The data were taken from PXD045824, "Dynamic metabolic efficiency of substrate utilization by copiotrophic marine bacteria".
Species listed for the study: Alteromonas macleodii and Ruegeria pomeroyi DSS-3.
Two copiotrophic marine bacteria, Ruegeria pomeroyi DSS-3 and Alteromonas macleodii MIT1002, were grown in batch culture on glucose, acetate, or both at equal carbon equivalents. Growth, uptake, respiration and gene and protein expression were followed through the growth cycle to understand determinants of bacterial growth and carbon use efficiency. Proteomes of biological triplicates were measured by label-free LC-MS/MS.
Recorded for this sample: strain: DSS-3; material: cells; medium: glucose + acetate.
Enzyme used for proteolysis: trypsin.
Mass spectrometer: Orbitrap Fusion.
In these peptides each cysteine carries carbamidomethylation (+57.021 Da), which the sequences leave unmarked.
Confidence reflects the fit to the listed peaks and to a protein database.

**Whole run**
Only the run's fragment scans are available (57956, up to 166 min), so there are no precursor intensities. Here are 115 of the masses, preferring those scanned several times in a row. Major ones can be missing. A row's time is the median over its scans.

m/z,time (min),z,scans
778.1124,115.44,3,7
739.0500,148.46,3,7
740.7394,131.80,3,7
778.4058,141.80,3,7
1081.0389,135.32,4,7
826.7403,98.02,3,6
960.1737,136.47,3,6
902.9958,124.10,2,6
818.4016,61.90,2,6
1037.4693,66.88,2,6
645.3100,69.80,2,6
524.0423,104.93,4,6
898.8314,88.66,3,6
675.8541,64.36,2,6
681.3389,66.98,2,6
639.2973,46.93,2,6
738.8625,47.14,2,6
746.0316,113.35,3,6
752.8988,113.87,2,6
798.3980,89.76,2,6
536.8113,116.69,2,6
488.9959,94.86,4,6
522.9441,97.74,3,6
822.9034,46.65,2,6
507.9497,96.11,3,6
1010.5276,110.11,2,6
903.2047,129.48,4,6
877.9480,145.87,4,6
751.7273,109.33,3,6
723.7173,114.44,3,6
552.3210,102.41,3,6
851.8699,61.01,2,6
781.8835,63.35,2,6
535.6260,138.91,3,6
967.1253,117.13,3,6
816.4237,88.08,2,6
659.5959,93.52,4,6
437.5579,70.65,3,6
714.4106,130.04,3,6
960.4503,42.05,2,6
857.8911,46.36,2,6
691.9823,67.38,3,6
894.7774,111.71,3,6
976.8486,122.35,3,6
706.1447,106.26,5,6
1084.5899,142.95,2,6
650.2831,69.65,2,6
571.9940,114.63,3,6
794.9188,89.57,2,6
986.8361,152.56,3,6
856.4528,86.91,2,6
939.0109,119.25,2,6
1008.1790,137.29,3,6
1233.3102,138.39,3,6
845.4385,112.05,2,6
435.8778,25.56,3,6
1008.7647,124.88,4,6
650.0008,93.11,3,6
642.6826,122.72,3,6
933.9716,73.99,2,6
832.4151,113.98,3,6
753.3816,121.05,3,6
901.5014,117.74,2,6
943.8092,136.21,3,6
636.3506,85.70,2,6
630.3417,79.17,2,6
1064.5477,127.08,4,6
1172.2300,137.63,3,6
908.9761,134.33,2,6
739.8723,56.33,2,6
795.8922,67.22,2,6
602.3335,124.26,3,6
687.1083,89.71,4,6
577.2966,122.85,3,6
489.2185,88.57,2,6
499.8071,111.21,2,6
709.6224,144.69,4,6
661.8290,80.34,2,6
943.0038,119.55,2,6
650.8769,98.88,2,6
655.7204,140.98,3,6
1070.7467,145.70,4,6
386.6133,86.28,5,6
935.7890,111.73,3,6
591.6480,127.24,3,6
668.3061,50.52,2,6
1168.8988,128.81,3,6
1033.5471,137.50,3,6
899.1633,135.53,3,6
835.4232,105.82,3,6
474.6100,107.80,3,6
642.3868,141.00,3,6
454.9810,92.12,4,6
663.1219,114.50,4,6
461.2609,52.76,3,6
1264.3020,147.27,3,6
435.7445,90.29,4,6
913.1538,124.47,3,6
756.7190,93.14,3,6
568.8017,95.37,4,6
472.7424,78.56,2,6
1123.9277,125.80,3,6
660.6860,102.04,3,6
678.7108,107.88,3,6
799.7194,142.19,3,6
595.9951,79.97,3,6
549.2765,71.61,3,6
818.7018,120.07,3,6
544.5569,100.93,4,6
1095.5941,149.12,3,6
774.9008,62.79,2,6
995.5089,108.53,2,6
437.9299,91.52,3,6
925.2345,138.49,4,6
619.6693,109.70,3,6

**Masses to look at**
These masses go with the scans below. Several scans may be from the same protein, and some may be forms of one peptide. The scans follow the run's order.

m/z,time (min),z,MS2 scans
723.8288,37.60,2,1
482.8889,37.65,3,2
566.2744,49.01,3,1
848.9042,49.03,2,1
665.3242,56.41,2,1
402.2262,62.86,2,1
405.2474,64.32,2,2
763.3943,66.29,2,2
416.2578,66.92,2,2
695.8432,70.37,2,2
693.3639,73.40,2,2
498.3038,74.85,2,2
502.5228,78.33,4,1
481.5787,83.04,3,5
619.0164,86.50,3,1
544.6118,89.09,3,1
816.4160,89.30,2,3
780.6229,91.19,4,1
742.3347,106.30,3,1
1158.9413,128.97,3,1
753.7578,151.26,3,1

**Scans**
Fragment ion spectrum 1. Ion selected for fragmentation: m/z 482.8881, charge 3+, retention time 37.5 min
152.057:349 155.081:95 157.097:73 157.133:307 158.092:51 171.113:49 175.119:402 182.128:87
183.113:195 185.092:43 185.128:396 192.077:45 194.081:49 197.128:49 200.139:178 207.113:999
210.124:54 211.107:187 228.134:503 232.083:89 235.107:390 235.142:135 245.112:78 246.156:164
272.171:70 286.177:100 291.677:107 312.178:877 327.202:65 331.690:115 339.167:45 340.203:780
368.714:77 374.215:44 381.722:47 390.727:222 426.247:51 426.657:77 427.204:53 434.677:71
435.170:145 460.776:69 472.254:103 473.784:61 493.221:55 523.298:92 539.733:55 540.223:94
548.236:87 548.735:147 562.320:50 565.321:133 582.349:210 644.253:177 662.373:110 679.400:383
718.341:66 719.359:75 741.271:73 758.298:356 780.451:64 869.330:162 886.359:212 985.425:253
Possible identities: {"AYVQVQNGCDHR": "99%"}
Protein: MiaB-like tRNA modifying enzyme (SPO0277, Q5LX67)
Fragment matches: 158.09 = y1-NH3, 175.12 = y1, 200.14 = internal VQ-CO, 207.11 = a2, 228.13 = internal VQ, 235.11 = b2, 312.18 = y2, 327.20 = internal VQV, 427.20 = y3, 434.68 = y7-H2O^2, 435.17 = y7-NH3^2, 493.22 = y8^2, 548.24 = y9-H2O^2, 548.74 = y9-NH3^2, 644.25 = y5, 741.27 = y6-NH3, 758.30 = y6, 869.33 = y7-NH3, 886.36 = y7, 985.43 = y8

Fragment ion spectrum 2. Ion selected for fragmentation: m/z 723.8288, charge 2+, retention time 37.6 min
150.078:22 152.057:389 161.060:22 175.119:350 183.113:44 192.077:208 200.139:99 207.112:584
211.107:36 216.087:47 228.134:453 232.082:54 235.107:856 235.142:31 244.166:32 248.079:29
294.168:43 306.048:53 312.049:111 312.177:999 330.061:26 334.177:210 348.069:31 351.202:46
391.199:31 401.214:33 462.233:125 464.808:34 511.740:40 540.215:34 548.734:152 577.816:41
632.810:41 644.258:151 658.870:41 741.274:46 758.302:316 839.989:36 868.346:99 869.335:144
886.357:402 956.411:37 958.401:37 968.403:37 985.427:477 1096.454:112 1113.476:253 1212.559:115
Same neutral mass as scan 1, in a different charge state and at about the same time. The peaks in common include that scan's b2, y1, y2, y5, y6, y7 and y8.
Possible identities: {"AYVQVQNGCDHR": "99%"}
Protein: MiaB-like tRNA modifying enzyme (SPO0277, Q5LX67)
Fragment matches: 175.12 = y1, 200.14 = internal VQ-CO, 207.11 = a2, 228.13 = internal VQ, 235.11 = b2, 294.17 = y2-H2O, 312.18 = y2, 334.18 = b3, 391.20 = internal YVQ, 462.23 = b4, 548.73 = y9-NH3^2, 644.26 = y5, 741.27 = y6-NH3, 758.30 = y6, 868.35 = y7-H2O, 869.34 = y7-NH3, 886.36 = y7, 968.40 = y8-NH3, 985.43 = y8, 1096.45 = y9-NH3, 1113.48 = y9, 1212.56 = y10

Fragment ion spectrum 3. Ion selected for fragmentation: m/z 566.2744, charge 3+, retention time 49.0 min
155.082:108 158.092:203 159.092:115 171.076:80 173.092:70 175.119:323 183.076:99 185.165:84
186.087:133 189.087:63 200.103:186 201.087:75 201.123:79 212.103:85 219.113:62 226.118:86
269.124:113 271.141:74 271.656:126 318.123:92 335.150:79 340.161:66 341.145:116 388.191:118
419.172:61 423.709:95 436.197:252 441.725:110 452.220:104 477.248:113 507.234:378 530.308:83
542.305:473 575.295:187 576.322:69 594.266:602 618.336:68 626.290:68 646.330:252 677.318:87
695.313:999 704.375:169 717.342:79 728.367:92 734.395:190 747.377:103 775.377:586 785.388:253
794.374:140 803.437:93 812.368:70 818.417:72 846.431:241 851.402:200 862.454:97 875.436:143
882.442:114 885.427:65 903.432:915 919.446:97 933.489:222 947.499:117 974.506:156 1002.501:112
Possible identities: {"RPYSAAEAGVTSATCR": "99%"}
Protein: Thiol:disulfide interchange protein DsbD N-terminal domain-containing protein (SPO0295, Q5LX85)
Fragment matches: 155.08 = internal AT-H2O, 158.09 = y1-NH3, 171.08 = internal TS-H2O, 173.09 = internal AT, 175.12 = y1, 183.08 = internal AE-H2O, 189.09 = internal TS, 201.09 = internal AE, 201.12 = internal VT, 318.12 = y2-NH3, 335.15 = y2, 388.19 = b7^2, 419.17 = y3-NH3, 423.71 = b8^2, 436.20 = y3, 452.22 = b9^2, 507.23 = y4, 575.30 = b5, 594.27 = y5, 618.34 = a6, 646.33 = b6, 695.31 = y6, 747.38 = a7, 775.38 = b7, 851.40 = y8, 875.44 = a9, 885.43 = b9-H2O, 903.43 = b9, 974.51 = a10, 1002.50 = b10
Likely interfering peptide: GTTGHATWPGGEPQAAR, charge 3, m/z 565.27; its peaks: 542.31 = y5, 626.29 = b7, 728.37 = y7, 785.39 = y8, 812.37 = b8, 882.44 = y9

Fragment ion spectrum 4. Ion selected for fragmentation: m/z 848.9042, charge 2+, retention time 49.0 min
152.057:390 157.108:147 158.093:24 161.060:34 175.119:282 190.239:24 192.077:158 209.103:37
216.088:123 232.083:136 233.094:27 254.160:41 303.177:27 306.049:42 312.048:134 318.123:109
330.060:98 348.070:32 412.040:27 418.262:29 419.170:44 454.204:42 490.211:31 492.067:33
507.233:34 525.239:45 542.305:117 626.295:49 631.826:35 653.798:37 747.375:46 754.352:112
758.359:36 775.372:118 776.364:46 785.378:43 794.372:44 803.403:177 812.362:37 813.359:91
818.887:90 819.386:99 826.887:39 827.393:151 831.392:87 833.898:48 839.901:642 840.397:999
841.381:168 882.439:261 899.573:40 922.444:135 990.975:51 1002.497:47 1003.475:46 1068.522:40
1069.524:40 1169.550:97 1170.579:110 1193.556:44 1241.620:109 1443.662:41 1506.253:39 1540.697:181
The same neutral mass as scan 3, at another charge and at about the same time. Shared peaks include scan 3's b7, b10, y1 and y4.
Possible identities: {"RPYSAAEAGVTSATCR": "99%"}
Protein: Thiol:disulfide interchange protein DsbD N-terminal domain-containing protein (SPO0295, Q5LX85)
Fragment matches: 157.11 = y1-H2O, 158.09 = y1-NH3, 175.12 = y1, 254.16 = b2, 318.12 = y2-NH3, 419.17 = y3-NH3, 490.21 = y4-NH3, 507.23 = y4, 747.38 = a7, 775.37 = b7, 776.36 = y7-H2O, 794.37 = y7, 839.90 = p-H2O^2, 840.40 = p-NH3^2, 922.44 = y9, 1002.50 = b10, 1193.56 = y12, 1443.66 = y14, 1540.70 = y15
Likely interfering peptide: GTTGHATWPGGEPQAAR, charge 2, m/z 847.40; its peaks: 454.20 = b5, 525.24 = b6, 542.31 = y5, 812.36 = b8, 882.44 = y9, 1068.52 = y10

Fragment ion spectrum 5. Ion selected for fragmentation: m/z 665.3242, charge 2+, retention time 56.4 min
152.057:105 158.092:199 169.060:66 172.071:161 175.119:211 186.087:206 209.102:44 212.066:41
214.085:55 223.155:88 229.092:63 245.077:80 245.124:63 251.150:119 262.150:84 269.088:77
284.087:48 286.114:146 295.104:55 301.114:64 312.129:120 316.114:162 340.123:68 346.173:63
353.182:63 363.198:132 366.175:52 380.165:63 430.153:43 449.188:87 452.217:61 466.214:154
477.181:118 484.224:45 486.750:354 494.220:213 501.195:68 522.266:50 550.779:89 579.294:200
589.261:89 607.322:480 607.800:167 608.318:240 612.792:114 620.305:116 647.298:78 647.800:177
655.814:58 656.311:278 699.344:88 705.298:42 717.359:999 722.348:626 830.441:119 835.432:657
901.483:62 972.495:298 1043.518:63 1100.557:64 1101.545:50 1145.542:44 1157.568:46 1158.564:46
Possible identities: {"NGGGAHLDLMTSR selected as M+1": "90%"}
Protein: Ornithine cyclodeaminase/mu-crystallin family protein (SPO3821, Q5LLV0)
Fragment matches: 158.09 = y1-NH3, 172.07 = b2, 175.12 = y1, 209.10 = internal AH, 212.07 = b3-NH3, 223.16 = internal HL-CO, 229.09 = b3, 245.12 = y2-NH3, 251.15 = internal HL, 262.15 = y2, 269.09 = b4-NH3, 286.11 = b4, 340.12 = b5-NH3, 346.17 = y3-NH3, 363.20 = y3, 366.18 = internal HLD, 477.18 = b6-NH3, 486.75 = y8^2, 522.27 = y9^2, 550.78 = y10^2, 579.29 = y11^2, 607.32 = y5, 607.80 = y12^2, 655.81 = p-H2O^2, 656.31 = p-NH3^2, 705.30 = b8-NH3, 722.35 = y6, 835.43 = y7, 972.50 = y8, 1100.56 = y10, 1157.57 = y11, 1158.56 = y11 13C
Likely interfering peptide: NADEALPPASMSK, charge 2, m/z 665.82; its peaks: 186.09 = b2, 301.11 = b3, 430.15 = b4, 452.22 = y4, 501.20 = b5, 620.31 = y6, 717.36 = y7, 830.44 = y8, 901.48 = y9, 1145.54 = y11

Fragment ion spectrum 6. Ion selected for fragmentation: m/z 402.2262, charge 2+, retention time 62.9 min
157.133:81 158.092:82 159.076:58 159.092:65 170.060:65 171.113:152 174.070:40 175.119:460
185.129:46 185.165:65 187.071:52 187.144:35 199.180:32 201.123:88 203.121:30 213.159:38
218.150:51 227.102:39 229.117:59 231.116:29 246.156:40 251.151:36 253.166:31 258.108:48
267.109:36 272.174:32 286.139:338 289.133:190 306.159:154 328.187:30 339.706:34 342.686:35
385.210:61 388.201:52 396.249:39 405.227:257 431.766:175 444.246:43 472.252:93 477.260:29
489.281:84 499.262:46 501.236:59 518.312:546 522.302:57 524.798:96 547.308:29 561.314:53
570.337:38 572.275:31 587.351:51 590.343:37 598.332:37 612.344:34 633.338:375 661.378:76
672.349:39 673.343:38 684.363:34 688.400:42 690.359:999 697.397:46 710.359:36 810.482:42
Possible identities: {"LGDLVMR": "99%"}
Protein: MiaB-like tRNA modifying enzyme (SPO0277, Q5LX67)
Fragment matches: 158.09 = y1-NH3, 171.11 = b2, 175.12 = y1, 185.17 = internal LV-CO, 201.12 = internal DL-CO, 203.12 = internal VM-CO, 213.16 = internal LV, 229.12 = internal DL, 231.12 = internal VM, 286.14 = b3, 289.13 = y2-NH3, 306.16 = y2, 328.19 = internal DLV, 385.21 = internal GDLV, 388.20 = y3-NH3, 405.23 = y3, 518.31 = y4, 633.34 = y5, 672.35 = y6-H2O, 690.36 = y6

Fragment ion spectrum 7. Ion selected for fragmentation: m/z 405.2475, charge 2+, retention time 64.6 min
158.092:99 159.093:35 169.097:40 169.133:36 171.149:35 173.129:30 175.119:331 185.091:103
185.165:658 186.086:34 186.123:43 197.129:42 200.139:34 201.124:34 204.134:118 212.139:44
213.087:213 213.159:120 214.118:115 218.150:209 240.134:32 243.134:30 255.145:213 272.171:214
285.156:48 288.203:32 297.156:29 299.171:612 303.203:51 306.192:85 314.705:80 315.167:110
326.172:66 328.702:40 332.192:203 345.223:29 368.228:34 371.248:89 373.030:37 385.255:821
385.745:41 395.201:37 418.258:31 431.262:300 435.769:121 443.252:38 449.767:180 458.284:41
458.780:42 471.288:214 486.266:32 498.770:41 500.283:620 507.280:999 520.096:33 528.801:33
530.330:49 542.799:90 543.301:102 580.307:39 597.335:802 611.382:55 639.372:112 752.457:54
Possible identities: {"LVPDLPR": "99%"}
Protein: MiaB-like tRNA modifying enzyme (SPO0277, Q5LX67)
Fragment matches: 158.09 = y1-NH3, 169.13 = internal VP-CO, 175.12 = y1, 185.09 = internal PD-CO, 185.17 = a2, 197.13 = internal VP, 213.09 = internal PD, 213.16 = b2, 255.15 = y2-NH3, 272.17 = y2, 299.17 = y5^2, 326.17 = internal PDL, 368.23 = y3-NH3, 385.26 = y3, 500.28 = y4, 580.31 = y5-NH3, 597.34 = y5

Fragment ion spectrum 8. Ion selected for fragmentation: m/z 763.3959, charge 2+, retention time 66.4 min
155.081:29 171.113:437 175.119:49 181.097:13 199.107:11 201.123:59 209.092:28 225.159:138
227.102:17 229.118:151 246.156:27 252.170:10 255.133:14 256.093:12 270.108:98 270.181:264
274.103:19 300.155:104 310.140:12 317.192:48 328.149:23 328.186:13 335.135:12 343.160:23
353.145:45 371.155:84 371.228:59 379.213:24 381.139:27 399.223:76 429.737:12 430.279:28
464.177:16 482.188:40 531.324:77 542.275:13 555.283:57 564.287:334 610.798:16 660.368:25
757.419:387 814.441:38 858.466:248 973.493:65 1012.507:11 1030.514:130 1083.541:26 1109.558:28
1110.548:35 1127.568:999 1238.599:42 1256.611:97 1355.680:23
Possible identities: {"VAVEPGDTPETLAAR": "99%"}
Protein: Phosphoribosylglycinamide formyltransferase (purN, Q5LRG0)
Fragment matches: 155.08 = internal PG, 171.11 = b2, 175.12 = y1, 181.10 = internal TP-H2O, 199.11 = internal TP, 201.12 = internal VE-CO, 209.09 = internal EP-H2O, 227.10 = internal EP, 229.12 = internal VE, 246.16 = y2, 252.17 = b3-H2O, 256.09 = internal GDT-H2O, 270.11 = internal PGD, 270.18 = b3, 274.10 = internal GDT, 300.16 = internal AVE, 310.14 = internal TPE-H2O, 317.19 = y3, 328.15 = internal TPE, 371.16 = internal PGDT, 371.23 = a4, 379.21 = y7^2, 399.22 = b4, 429.74 = y8^2, 430.28 = y4, 531.32 = y5, 555.28 = y11-H2O^2, 564.29 = y11^2, 660.37 = y6, 757.42 = y7, 858.47 = y8, 973.49 = y9, 1012.51 = y10-H2O, 1030.51 = y10, 1109.56 = y11-H2O, 1110.55 = y11-NH3, 1127.57 = y11, 1238.60 = y12-H2O, 1256.61 = y12, 1355.68 = y13

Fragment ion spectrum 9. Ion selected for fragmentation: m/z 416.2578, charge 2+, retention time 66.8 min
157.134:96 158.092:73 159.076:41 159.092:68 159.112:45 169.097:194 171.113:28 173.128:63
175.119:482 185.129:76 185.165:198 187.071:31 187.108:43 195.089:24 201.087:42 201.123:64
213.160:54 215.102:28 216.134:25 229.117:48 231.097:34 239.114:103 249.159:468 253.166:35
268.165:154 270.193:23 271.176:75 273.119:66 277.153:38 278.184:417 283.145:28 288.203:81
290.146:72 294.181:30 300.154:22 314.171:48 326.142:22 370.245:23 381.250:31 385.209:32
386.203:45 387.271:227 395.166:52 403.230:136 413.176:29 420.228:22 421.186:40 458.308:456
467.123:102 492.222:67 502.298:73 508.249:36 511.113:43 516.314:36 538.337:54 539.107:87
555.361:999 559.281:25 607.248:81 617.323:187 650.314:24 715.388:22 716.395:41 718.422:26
Possible identities: {"LYPAVLR": "99%"}
Protein: Phosphoribosylglycinamide formyltransferase (purN, Q5LRG0)
Fragment matches: 158.09 = y1-NH3, 169.10 = internal PA, 171.11 = internal AV, 175.12 = y1, 185.17 = internal VL-CO, 213.16 = internal VL, 249.16 = a2, 268.17 = internal PAV, 270.19 = y2-H2O, 271.18 = y2-NH3, 277.15 = b2, 278.18 = y5^2, 288.20 = y2, 370.25 = y3-NH3, 381.25 = internal PAVL, 387.27 = y3, 458.31 = y4, 538.34 = y5-NH3, 555.36 = y5, 718.42 = y6

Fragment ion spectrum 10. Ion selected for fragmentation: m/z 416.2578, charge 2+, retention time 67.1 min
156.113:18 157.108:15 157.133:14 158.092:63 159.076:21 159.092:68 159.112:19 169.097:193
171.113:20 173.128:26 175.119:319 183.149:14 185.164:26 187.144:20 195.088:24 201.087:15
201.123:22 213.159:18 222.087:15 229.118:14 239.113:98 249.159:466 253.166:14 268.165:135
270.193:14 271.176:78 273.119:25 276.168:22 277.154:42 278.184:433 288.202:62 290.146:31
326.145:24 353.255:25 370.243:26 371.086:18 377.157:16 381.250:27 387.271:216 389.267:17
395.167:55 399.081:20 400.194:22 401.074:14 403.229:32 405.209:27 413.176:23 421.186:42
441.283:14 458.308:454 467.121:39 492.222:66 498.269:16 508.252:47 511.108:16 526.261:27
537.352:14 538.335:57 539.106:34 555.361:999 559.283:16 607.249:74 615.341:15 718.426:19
The same precursor as scan 9 and at about the same time. Shared peaks include scan 9's b2, y1, y2, y3, y4, y5, y5^2 and y6.
Possible identities: {"LYPAVLR": "99%"}
Protein: Phosphoribosylglycinamide formyltransferase (purN, Q5LRG0)
Fragment matches: 157.11 = y1-H2O, 158.09 = y1-NH3, 169.10 = internal PA, 171.11 = internal AV, 175.12 = y1, 185.16 = internal VL-CO, 213.16 = internal VL, 249.16 = a2, 268.17 = internal PAV, 270.19 = y2-H2O, 271.18 = y2-NH3, 277.15 = b2, 278.18 = y5^2, 288.20 = y2, 370.24 = y3-NH3, 381.25 = internal PAVL, 387.27 = y3, 441.28 = y4-NH3, 458.31 = y4, 538.34 = y5-NH3, 555.36 = y5, 718.43 = y6

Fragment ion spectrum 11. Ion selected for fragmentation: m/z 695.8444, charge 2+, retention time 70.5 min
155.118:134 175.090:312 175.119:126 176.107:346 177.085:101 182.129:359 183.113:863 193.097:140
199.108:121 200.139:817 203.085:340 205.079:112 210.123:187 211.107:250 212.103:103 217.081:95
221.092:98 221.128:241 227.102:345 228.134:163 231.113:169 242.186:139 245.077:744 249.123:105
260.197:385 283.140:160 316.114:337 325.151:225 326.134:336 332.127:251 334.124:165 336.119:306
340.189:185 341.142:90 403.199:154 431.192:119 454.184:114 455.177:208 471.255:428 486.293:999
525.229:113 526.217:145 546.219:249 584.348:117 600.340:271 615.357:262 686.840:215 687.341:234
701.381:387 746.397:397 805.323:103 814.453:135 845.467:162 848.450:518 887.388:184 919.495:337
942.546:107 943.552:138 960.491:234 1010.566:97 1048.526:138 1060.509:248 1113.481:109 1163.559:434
Possible identities: {"QVDEAFTNPELK": "99%"}
Protein: Agmatinase (speB-3, Q5LQM1)
Fragment matches: 199.11 = internal PE-CO, 200.14 = a2, 210.12 = b2-H2O, 211.11 = b2-NH3, 212.10 = internal NP, 217.08 = internal DE-CO, 221.13 = internal FT-CO, 227.10 = internal PE, 228.13 = b2, 231.11 = internal FT-H2O, 242.19 = y2-H2O, 245.08 = internal DE, 249.12 = internal FT, 260.20 = y2, 316.11 = internal DEA, 325.15 = b3-H2O, 326.13 = b3-NH3, 340.19 = internal PEL, 341.14 = internal NPE, 455.18 = b4-NH3, 486.29 = y4, 525.23 = b5-H2O, 526.22 = b5-NH3, 600.34 = y5, 686.84 = p-H2O^2, 687.34 = p-H2O^2 13C, 701.38 = y6, 848.45 = y7, 887.39 = b8-H2O, 919.50 = y8, 1048.53 = y9, 1113.48 = b10-H2O, 1163.56 = y10

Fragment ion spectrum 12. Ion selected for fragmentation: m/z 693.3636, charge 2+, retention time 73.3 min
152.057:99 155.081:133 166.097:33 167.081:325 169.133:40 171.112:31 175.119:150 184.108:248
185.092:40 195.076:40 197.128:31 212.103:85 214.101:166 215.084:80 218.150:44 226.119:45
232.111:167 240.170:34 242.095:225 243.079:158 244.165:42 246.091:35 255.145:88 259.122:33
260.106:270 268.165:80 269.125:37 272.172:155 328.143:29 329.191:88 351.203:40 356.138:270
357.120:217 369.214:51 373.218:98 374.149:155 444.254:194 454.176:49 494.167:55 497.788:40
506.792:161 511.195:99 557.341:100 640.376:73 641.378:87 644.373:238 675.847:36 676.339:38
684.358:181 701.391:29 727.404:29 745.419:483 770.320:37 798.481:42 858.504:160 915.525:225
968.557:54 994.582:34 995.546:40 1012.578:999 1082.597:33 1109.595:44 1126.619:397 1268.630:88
Possible identities: {"QMNPGLTSIATPR": "99%"}
Protein: Transcriptional regulator, LacI family (SPOA0336, Q5LKP5)
Fragment matches: 155.08 = internal PG, 171.11 = internal GL, 175.12 = y1, 184.11 = internal NP-CO, 212.10 = internal NP, 232.11 = a2, 242.10 = b2-H2O, 243.08 = b2-NH3, 246.09 = internal MN, 255.15 = y2-NH3, 260.11 = b2, 268.17 = internal PGL, 269.13 = internal NPG, 272.17 = y2, 356.14 = b3-H2O, 357.12 = b3-NH3, 369.21 = internal PGLT, 373.22 = y3, 374.15 = b3, 444.25 = y4, 454.18 = b4-NH3, 497.79 = y10-H2O^2, 506.79 = y10^2, 511.20 = b5-NH3, 557.34 = y5, 644.37 = y6, 684.36 = p-H2O^2, 727.40 = y7-H2O, 745.42 = y7, 858.50 = y8, 915.53 = y9, 995.55 = y10-NH3, 1012.58 = y10, 1109.60 = y11-NH3, 1126.62 = y11

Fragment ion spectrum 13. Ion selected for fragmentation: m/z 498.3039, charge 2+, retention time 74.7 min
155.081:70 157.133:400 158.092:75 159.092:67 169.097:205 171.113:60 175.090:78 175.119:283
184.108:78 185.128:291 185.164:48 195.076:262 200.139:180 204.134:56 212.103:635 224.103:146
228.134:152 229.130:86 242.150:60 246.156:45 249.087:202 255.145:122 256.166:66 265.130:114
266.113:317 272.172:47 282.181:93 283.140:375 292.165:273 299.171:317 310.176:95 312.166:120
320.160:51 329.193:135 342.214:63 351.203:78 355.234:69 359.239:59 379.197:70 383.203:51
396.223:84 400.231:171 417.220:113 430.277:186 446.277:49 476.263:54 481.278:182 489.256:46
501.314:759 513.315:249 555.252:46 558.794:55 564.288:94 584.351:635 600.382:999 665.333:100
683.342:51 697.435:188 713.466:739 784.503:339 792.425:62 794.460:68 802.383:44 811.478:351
Possible identities: {"NPAIVAALAR": "99%"}
Protein: Thiol:disulfide interchange protein DsbD N-terminal domain-containing protein (SPO0295, Q5LX85)
Fragment matches: 158.09 = y1-NH3, 169.10 = internal PA, 171.11 = internal VA, 175.12 = y1, 184.11 = a2, 195.08 = b2-NH3, 212.10 = b2, 229.13 = y2-NH3, 242.15 = internal VAA, 246.16 = y2, 255.15 = a3, 256.17 = internal AAL, 265.13 = b3-H2O, 266.11 = b3-NH3, 282.18 = internal PAI, 283.14 = b3, 342.21 = y3-NH3, 355.23 = internal AIVA, 359.24 = y3, 379.20 = b4-NH3, 396.22 = b4, 430.28 = y4, 501.31 = y5, 600.38 = y6, 713.47 = y7, 784.50 = y8
Likely interfering peptide: ALNIALAGPR, charge 2, m/z 498.30; its peaks: 185.13 = b2, 272.17 = y2, 299.17 = b3, 329.19 = y3, 400.23 = y4, 513.32 = y5, 584.35 = y6, 697.44 = y7, 811.48 = y8

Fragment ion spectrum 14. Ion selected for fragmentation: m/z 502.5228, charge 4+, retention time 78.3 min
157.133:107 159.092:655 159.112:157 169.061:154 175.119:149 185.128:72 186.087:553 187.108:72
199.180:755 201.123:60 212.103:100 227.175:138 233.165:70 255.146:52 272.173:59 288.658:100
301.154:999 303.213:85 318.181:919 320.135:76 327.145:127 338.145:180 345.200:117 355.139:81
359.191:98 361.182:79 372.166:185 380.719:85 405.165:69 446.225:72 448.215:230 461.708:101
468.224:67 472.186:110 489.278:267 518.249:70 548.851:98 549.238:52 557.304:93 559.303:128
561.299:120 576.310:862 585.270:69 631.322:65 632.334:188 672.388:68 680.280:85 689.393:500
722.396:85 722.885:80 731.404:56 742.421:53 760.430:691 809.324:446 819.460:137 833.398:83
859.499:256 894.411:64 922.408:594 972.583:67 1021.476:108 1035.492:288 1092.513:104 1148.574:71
Possible identities: {"LIAEHPNMEIVALSGERK": "99%"}
Protein: N-acetyl-gamma-glutamyl-phosphate reductase (argC, Q5LS92)
Fragment matches: 199.18 = a2, 227.18 = b2, 288.66 = y5^2, 303.21 = y2, 320.14 = internal AEH-H2O, 338.15 = internal AEH, 345.20 = y6^2, 380.72 = y7^2, 472.19 = internal PNME, 489.28 = y4, 518.25 = b9^2, 576.31 = y5, 585.27 = internal PNMEI, 689.39 = y6, 742.42 = y7-H2O, 760.43 = y7, 859.50 = y8, 972.58 = y9, 1035.49 = b9, 1148.57 = b10
Likely interfering peptide: SVFIISPDK, charge 2, m/z 503.28; its peaks: 187.11 = b2, 359.19 = y3, 446.23 = y4, 672.39 = y6, 819.46 = y7

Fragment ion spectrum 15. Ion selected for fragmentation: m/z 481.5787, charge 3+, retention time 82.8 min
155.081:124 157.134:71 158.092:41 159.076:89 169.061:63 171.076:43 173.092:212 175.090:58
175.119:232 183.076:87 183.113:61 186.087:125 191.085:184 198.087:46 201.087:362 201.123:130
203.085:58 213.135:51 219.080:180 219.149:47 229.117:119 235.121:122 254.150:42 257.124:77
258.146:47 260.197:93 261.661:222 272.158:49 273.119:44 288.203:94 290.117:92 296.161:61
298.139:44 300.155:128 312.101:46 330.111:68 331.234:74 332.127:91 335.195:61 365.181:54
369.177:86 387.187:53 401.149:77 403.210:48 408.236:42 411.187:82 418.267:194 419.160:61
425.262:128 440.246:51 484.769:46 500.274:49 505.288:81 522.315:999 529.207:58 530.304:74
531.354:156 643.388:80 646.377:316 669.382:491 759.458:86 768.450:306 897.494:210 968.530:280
Possible identities: {"AGQSMAEVFPHLR": "99%"}
Protein: N-acetyl-gamma-glutamyl-phosphate reductase (argC, Q5LS92)
Fragment matches: 158.09 = y1-NH3, 173.09 = internal AE-CO, 175.09 = internal MA-CO, 175.12 = y1, 183.08 = internal AE-H2O, 186.09 = internal GQ, 191.09 = internal SM-CO, 201.09 = internal AE, 201.12 = internal EV-CO, 203.09 = internal MA, 213.14 = y3^2, 219.08 = internal SM, 229.12 = internal EV, 235.12 = internal PH, 257.12 = b3, 261.66 = y4^2, 273.12 = internal GQS, 288.20 = y2, 290.12 = internal SMA, 300.16 = internal AEV, 332.13 = internal MAE, 335.20 = y5^2, 408.24 = y3-NH3, 419.16 = internal SMAE, 425.26 = y3, 440.25 = y7-H2O^2, 484.77 = y8^2, 505.29 = y4-NH3, 522.32 = y4, 529.21 = b6-NH3, 669.38 = y5, 768.45 = y6, 897.49 = y7, 968.53 = y8

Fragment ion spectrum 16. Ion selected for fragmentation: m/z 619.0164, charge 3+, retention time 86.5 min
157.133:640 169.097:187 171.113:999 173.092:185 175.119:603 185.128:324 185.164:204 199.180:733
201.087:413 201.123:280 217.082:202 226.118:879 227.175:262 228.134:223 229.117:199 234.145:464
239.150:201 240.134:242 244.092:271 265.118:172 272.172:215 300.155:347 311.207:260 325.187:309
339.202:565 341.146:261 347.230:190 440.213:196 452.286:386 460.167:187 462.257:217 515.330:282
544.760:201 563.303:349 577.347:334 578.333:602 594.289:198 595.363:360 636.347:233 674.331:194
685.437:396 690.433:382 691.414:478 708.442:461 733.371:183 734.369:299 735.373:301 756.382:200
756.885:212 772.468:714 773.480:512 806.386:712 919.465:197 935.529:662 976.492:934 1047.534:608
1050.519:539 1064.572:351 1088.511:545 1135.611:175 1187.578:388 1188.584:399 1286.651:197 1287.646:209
Possible identities: {"QKPAGLIVAGLDQTDISK selected as M+1": "99%"}
Protein: Transcriptional regulator, LacI family (SPOA0336, Q5LKP5)
Fragment matches: 169.10 = b3-NH3^2, 226.12 = internal PAG, 228.13 = internal VAG, 234.15 = y2, 239.15 = b2-H2O, 240.13 = b2-NH3, 339.20 = internal PAGL, 347.23 = y3, 452.29 = internal PAGLI, 460.17 = internal DQTD, 462.26 = y4, 563.30 = y5, 577.35 = b6-H2O, 578.33 = b6-NH3, 595.36 = b6, 674.33 = y6-NH3, 690.43 = b7-H2O, 691.41 = b7-NH3, 708.44 = b7, 806.39 = y7, 919.47 = y8, 976.49 = y9, 1047.53 = y10

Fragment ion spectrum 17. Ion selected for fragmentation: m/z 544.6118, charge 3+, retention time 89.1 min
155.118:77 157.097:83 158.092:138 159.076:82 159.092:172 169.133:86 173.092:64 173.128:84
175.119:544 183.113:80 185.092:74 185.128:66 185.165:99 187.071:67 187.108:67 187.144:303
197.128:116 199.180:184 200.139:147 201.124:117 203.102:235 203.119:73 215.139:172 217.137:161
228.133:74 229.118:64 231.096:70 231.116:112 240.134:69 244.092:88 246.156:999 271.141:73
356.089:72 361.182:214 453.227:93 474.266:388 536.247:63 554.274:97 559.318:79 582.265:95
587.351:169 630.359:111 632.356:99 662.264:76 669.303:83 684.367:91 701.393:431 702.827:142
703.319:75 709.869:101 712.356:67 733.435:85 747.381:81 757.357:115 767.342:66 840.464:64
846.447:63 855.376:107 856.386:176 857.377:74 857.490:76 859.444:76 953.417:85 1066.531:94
Possible identities: {"TTNEDTLGVNIIDAR": "99%"}
Protein: Agmatinase (speB-3, Q5LQM1)
Fragment matches: 157.10 = internal GV, 158.09 = y1-NH3, 159.08 = internal DA-CO, 175.12 = y1, 185.09 = b2-H2O, 187.07 = internal DA, 187.14 = internal TL-CO, 197.13 = internal TL-H2O, 200.14 = internal NI-CO, 201.12 = internal ID-CO, 203.10 = b2, 215.14 = internal TL, 228.13 = internal NI, 229.12 = internal ID, 244.09 = internal NE, 246.16 = y2, 271.14 = internal GVN, 361.18 = y3, 474.27 = y4, 587.35 = y5, 662.26 = b6, 684.37 = y6-NH3, 701.39 = y6, 840.46 = y8-NH3, 857.49 = y8

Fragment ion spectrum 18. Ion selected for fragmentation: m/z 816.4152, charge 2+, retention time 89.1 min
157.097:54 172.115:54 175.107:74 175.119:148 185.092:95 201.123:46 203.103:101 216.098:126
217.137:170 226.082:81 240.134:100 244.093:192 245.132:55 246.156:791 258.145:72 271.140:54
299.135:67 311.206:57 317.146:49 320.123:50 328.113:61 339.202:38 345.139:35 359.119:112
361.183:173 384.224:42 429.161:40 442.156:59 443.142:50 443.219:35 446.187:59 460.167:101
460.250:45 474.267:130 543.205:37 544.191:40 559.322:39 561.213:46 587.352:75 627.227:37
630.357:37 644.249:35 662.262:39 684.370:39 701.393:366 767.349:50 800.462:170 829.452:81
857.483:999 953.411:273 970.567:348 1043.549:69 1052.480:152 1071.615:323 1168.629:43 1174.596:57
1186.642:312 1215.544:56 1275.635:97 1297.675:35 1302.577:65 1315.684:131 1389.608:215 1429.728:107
Same neutral mass as scan 17, at another charge and at about the same time. The peaks in common include scan 17's b6, y1, y2, y3, y4, y5, y6 and y8.
Possible identities: {"TTNEDTLGVNIIDAR": "99%"}
Protein: Agmatinase (speB-3, Q5LQM1)
Fragment matches: 175.11 = a2, 175.12 = y1, 185.09 = b2-H2O, 203.10 = b2, 216.10 = internal TN, 226.08 = internal NE-H2O, 244.09 = internal NE, 246.16 = y2, 271.14 = internal GVN, 299.14 = b3-H2O, 317.15 = b3, 345.14 = internal TNE, 359.12 = internal NED, 361.18 = y3, 384.22 = internal LGVN, 429.16 = b4-NH3, 446.19 = b4, 460.17 = internal TNED, 474.27 = y4, 543.21 = b5-H2O, 544.19 = b5-NH3, 561.21 = b5, 587.35 = y5, 644.25 = b6-H2O, 662.26 = b6, 684.37 = y6-NH3, 701.39 = y6, 800.46 = y7, 857.48 = y8, 970.57 = y9, 1071.62 = y10, 1168.63 = y11-H2O, 1186.64 = y11, 1297.68 = y12-H2O, 1315.68 = y12, 1429.73 = y13
Likely interfering peptide: VGTVTMDVAQAVQNAK, charge 2, m/z 816.42; its peaks: 157.10 = b2, 258.15 = b3, 460.25 = y4, 559.32 = y5, 630.36 = y6, 829.45 = y8, 1043.55 = y10, 1275.64 = y12

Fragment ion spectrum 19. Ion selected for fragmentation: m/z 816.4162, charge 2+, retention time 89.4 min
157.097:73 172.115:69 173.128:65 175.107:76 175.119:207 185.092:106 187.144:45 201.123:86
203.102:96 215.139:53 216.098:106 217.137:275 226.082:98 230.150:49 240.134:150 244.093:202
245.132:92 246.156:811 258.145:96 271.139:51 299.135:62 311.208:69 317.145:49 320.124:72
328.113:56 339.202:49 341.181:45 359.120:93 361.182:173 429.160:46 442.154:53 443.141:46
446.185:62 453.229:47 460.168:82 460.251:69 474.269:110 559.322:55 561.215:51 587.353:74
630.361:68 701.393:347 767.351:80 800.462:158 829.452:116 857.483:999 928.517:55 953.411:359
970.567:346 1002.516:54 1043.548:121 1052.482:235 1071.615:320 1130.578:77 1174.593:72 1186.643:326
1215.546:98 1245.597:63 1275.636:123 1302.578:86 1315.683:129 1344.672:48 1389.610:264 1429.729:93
The same precursor as scan 18 and at about the same time. The peaks in common include that scan's y6, y7, y8, y9, y10, y11, y12 and y13.
Possible identities: {"TTNEDTLGVNIIDAR": "99%"}
Protein: Agmatinase (speB-3, Q5LQM1)
Fragment matches: 175.11 = a2, 175.12 = y1, 185.09 = b2-H2O, 187.14 = internal TL-CO, 203.10 = b2, 215.14 = internal TL, 216.10 = internal TN, 226.08 = internal NE-H2O, 244.09 = internal NE, 246.16 = y2, 271.14 = internal GVN, 299.14 = b3-H2O, 317.15 = b3, 359.12 = internal NED, 361.18 = y3, 429.16 = b4-NH3, 446.19 = b4, 460.17 = internal TNED, 474.27 = y4, 561.22 = b5, 587.35 = y5, 701.39 = y6, 800.46 = y7, 857.48 = y8, 970.57 = y9, 1071.62 = y10, 1186.64 = y11, 1315.68 = y12, 1429.73 = y13
Likely interfering peptide: VGTVTMDVAQAVQNAK, charge 2, m/z 816.42; its peaks: 157.10 = b2, 258.15 = b3, 460.25 = y4, 559.32 = y5, 630.36 = y6, 829.45 = y8, 928.52 = y9, 1043.55 = y10, 1174.59 = y11, 1275.64 = y12

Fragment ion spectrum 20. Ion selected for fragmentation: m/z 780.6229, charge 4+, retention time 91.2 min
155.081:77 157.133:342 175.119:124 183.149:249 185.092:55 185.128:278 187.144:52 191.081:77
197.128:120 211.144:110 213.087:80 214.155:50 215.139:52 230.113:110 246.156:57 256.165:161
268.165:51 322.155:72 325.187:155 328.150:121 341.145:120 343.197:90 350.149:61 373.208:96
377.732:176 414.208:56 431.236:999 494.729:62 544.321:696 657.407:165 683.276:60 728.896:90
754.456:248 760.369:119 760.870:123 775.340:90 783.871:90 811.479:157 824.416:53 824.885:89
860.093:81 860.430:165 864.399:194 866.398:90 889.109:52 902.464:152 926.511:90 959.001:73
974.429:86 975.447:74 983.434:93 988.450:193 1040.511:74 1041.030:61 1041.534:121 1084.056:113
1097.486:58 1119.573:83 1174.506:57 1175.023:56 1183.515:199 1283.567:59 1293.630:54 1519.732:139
Possible identities: {"ALAAGDTEHGCTVHEVTSELDDGPILGQAR": "99%"}
Protein: Phosphoribosylglycinamide formyltransferase (purN, Q5LRG0)
Fragment matches: 155.08 = internal GP, 157.13 = a2, 175.12 = y1, 183.15 = internal PI-CO, 185.13 = b2, 211.14 = internal PI, 246.16 = y2, 256.17 = b3, 268.17 = internal GPI, 377.73 = y7^2, 414.21 = y4-NH3, 431.24 = y4, 544.32 = y5, 657.41 = y6, 754.46 = y7, 775.34 = b15^2, 811.48 = y8, 866.40 = b9, 926.51 = y9, 974.43 = b19-H2O^2, 983.43 = b19^2, 1041.53 = y10, 1097.49 = b21^2, 1174.51 = b23-H2O^2, 1183.52 = b23^2, 1283.57 = b13
Likely interfering peptide: LTQLSPDQASYIGVKPEGPFKPEHYRY, charge 4, m/z 780.90; its peaks: 215.14 = b2, 343.20 = b3, 864.40 = y6, 1293.63 = y10, 1519.73 = y12

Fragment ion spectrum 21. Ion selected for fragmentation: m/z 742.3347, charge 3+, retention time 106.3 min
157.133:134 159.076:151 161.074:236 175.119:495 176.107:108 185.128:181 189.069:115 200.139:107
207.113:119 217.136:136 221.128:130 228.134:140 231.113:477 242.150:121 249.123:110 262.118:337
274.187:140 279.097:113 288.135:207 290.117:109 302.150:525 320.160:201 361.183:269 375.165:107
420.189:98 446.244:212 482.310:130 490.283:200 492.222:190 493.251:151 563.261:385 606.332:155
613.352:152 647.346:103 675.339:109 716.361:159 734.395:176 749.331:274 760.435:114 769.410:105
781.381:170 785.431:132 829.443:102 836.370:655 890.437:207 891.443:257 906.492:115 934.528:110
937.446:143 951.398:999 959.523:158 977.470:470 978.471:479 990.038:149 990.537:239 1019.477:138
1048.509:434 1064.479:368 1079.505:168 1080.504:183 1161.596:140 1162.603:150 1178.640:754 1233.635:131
Possible identities: {"GMYDEAENHPFSIQIGNFR": "90%"}
Protein: Transcriptional regulator, LacI family (SPOA0336, Q5LKP5)
Fragment matches: 161.07 = a2, 175.12 = y1, 189.07 = b2, 493.25 = y4, 606.33 = y5, 734.40 = y6, 937.45 = y16^2, 1161.60 = y10-NH3, 1162.60 = y10-NH3 13C, 1178.64 = y10

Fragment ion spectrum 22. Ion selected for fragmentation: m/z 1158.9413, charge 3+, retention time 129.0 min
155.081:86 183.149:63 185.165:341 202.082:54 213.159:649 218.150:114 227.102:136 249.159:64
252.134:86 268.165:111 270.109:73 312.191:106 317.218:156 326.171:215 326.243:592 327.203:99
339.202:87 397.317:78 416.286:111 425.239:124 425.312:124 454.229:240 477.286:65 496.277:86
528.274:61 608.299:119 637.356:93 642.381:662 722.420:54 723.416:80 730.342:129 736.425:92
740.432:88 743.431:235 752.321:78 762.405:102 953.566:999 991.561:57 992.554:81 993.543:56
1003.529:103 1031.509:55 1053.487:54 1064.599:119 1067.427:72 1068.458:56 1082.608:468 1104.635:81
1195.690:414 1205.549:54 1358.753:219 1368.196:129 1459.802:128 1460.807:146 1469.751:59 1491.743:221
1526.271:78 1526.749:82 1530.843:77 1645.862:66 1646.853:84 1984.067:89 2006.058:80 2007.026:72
Possible identities: {"ILVTGGTGSFGTRFISRVLQDYDPSAVIVYSR": "60%"}
Protein: UDP-N-acetylglucosamine 4,6-dehydratase (Inverting) (pseB, A0A9Q3WQ19), if the peptide is right
Fragment matches: 326.24 = b3, 496.28 = y9^2, 637.36 = y5, 642.38 = b7, 736.43 = y6, 991.56 = y9

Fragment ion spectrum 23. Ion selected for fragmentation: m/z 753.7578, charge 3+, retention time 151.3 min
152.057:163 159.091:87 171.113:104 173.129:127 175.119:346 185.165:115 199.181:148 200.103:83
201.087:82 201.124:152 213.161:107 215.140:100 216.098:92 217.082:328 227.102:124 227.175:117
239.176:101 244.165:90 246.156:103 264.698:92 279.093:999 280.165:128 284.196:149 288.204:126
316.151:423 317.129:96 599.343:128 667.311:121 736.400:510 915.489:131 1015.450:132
Possible identities: {"TDVIGLLIPSLTNSVFSDVLR": "90%"}
Protein: Transcriptional regulator, LacI family (SPOA0336, Q5LKP5)
Fragment matches: 175.12 = y1, 217.08 = b2, 284.20 = internal IGL, 288.20 = y2, 316.15 = b3, 599.34 = b6, 736.40 = y6

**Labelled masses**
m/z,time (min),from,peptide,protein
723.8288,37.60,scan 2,AYVQVQNGCDHR,MiaB-like tRNA modifying enzyme (Q5LX67)
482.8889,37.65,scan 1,AYVQVQNGCDHR,MiaB-like tRNA modifying enzyme (Q5LX67)
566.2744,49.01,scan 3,RPYSAAEAGVTSATCR,Thiol:disulfide interchange protein DsbD N-terminal domain-containing protein (Q5LX85)
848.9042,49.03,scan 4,RPYSAAEAGVTSATCR,Thiol:disulfide interchange protein DsbD N-terminal domain-containing protein (Q5LX85)
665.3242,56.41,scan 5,NGGGAHLDLMTSR selected as M+1,Ornithine cyclodeaminase/mu-crystallin family protein (Q5LLV0)
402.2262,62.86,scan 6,LGDLVMR,MiaB-like tRNA modifying enzyme (Q5LX67)
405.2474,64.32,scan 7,LVPDLPR,MiaB-like tRNA modifying enzyme (Q5LX67)
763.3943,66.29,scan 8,VAVEPGDTPETLAAR,purN
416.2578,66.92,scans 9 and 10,LYPAVLR,purN
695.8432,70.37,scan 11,QVDEAFTNPELK,speB-3
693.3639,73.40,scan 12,QMNPGLTSIATPR,"Transcriptional regulator, LacI family (Q5LKP5)"
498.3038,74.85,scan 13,NPAIVAALAR,Thiol:disulfide interchange protein DsbD N-terminal domain-containing protein (Q5LX85)
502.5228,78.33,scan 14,LIAEHPNMEIVALSGERK,argC
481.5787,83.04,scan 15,AGQSMAEVFPHLR,argC
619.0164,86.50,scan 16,QKPAGLIVAGLDQTDISK selected as M+1,"Transcriptional regulator, LacI family (Q5LKP5)"
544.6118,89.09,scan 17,TTNEDTLGVNIIDAR,speB-3
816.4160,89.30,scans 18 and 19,TTNEDTLGVNIIDAR,speB-3
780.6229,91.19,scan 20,ALAAGDTEHGCTVHEVTSELDDGPILGQAR,purN
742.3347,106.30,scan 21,GMYDEAENHPFSIQIGNFR,"Transcriptional regulator, LacI family (Q5LKP5)"
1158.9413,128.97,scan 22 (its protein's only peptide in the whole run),ILVTGGTGSFGTRFISRVLQDYDPSAVIVYSR (uncertain),"pseB, if the peptide is right (rests on one peptide)"
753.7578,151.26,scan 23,TDVIGLLIPSLTNSVFSDVLR,"Transcriptional regulator, LacI family (Q5LKP5)"

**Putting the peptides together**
- Scans 1, 2, 6 and 7: 3 peptides of MiaB-like tRNA modifying enzyme (SPO0277, Q5LX67). These scans cover residues 139-150, 206-212 and 216-222 of its 418 residues.
- Scans 3, 4 and 13: 2 peptides of Thiol:disulfide interchange protein DsbD N-terminal domain-containing protein (SPO0295, Q5LX85). These scans cover residues 159-184 of its 272 residues.
- Scans 8, 9, 10 and 20: 3 peptides of Phosphoribosylglycinamide formyltransferase (purN, Q5LRG0). These scans cover residues 127-171 and 179-185 of its 198 residues.
- Scans 11, 17, 18 and 19: 2 peptides of Agmatinase (speB-3, Q5LQM1). These scans cover residues 11-22 and 204-218 of its 327 residues.
- Scans 12, 16, 21 and 23: 4 peptides of Transcriptional regulator, LacI family (SPOA0336, Q5LKP5). These scans cover residues 67-106, 122-139 and 289-301 of its 344 residues.
- Scans 14 and 15: 2 peptides of N-acetyl-gamma-glutamyl-phosphate reductase (argC, Q5LS92). These scans cover residues 21-51 of its 342 residues.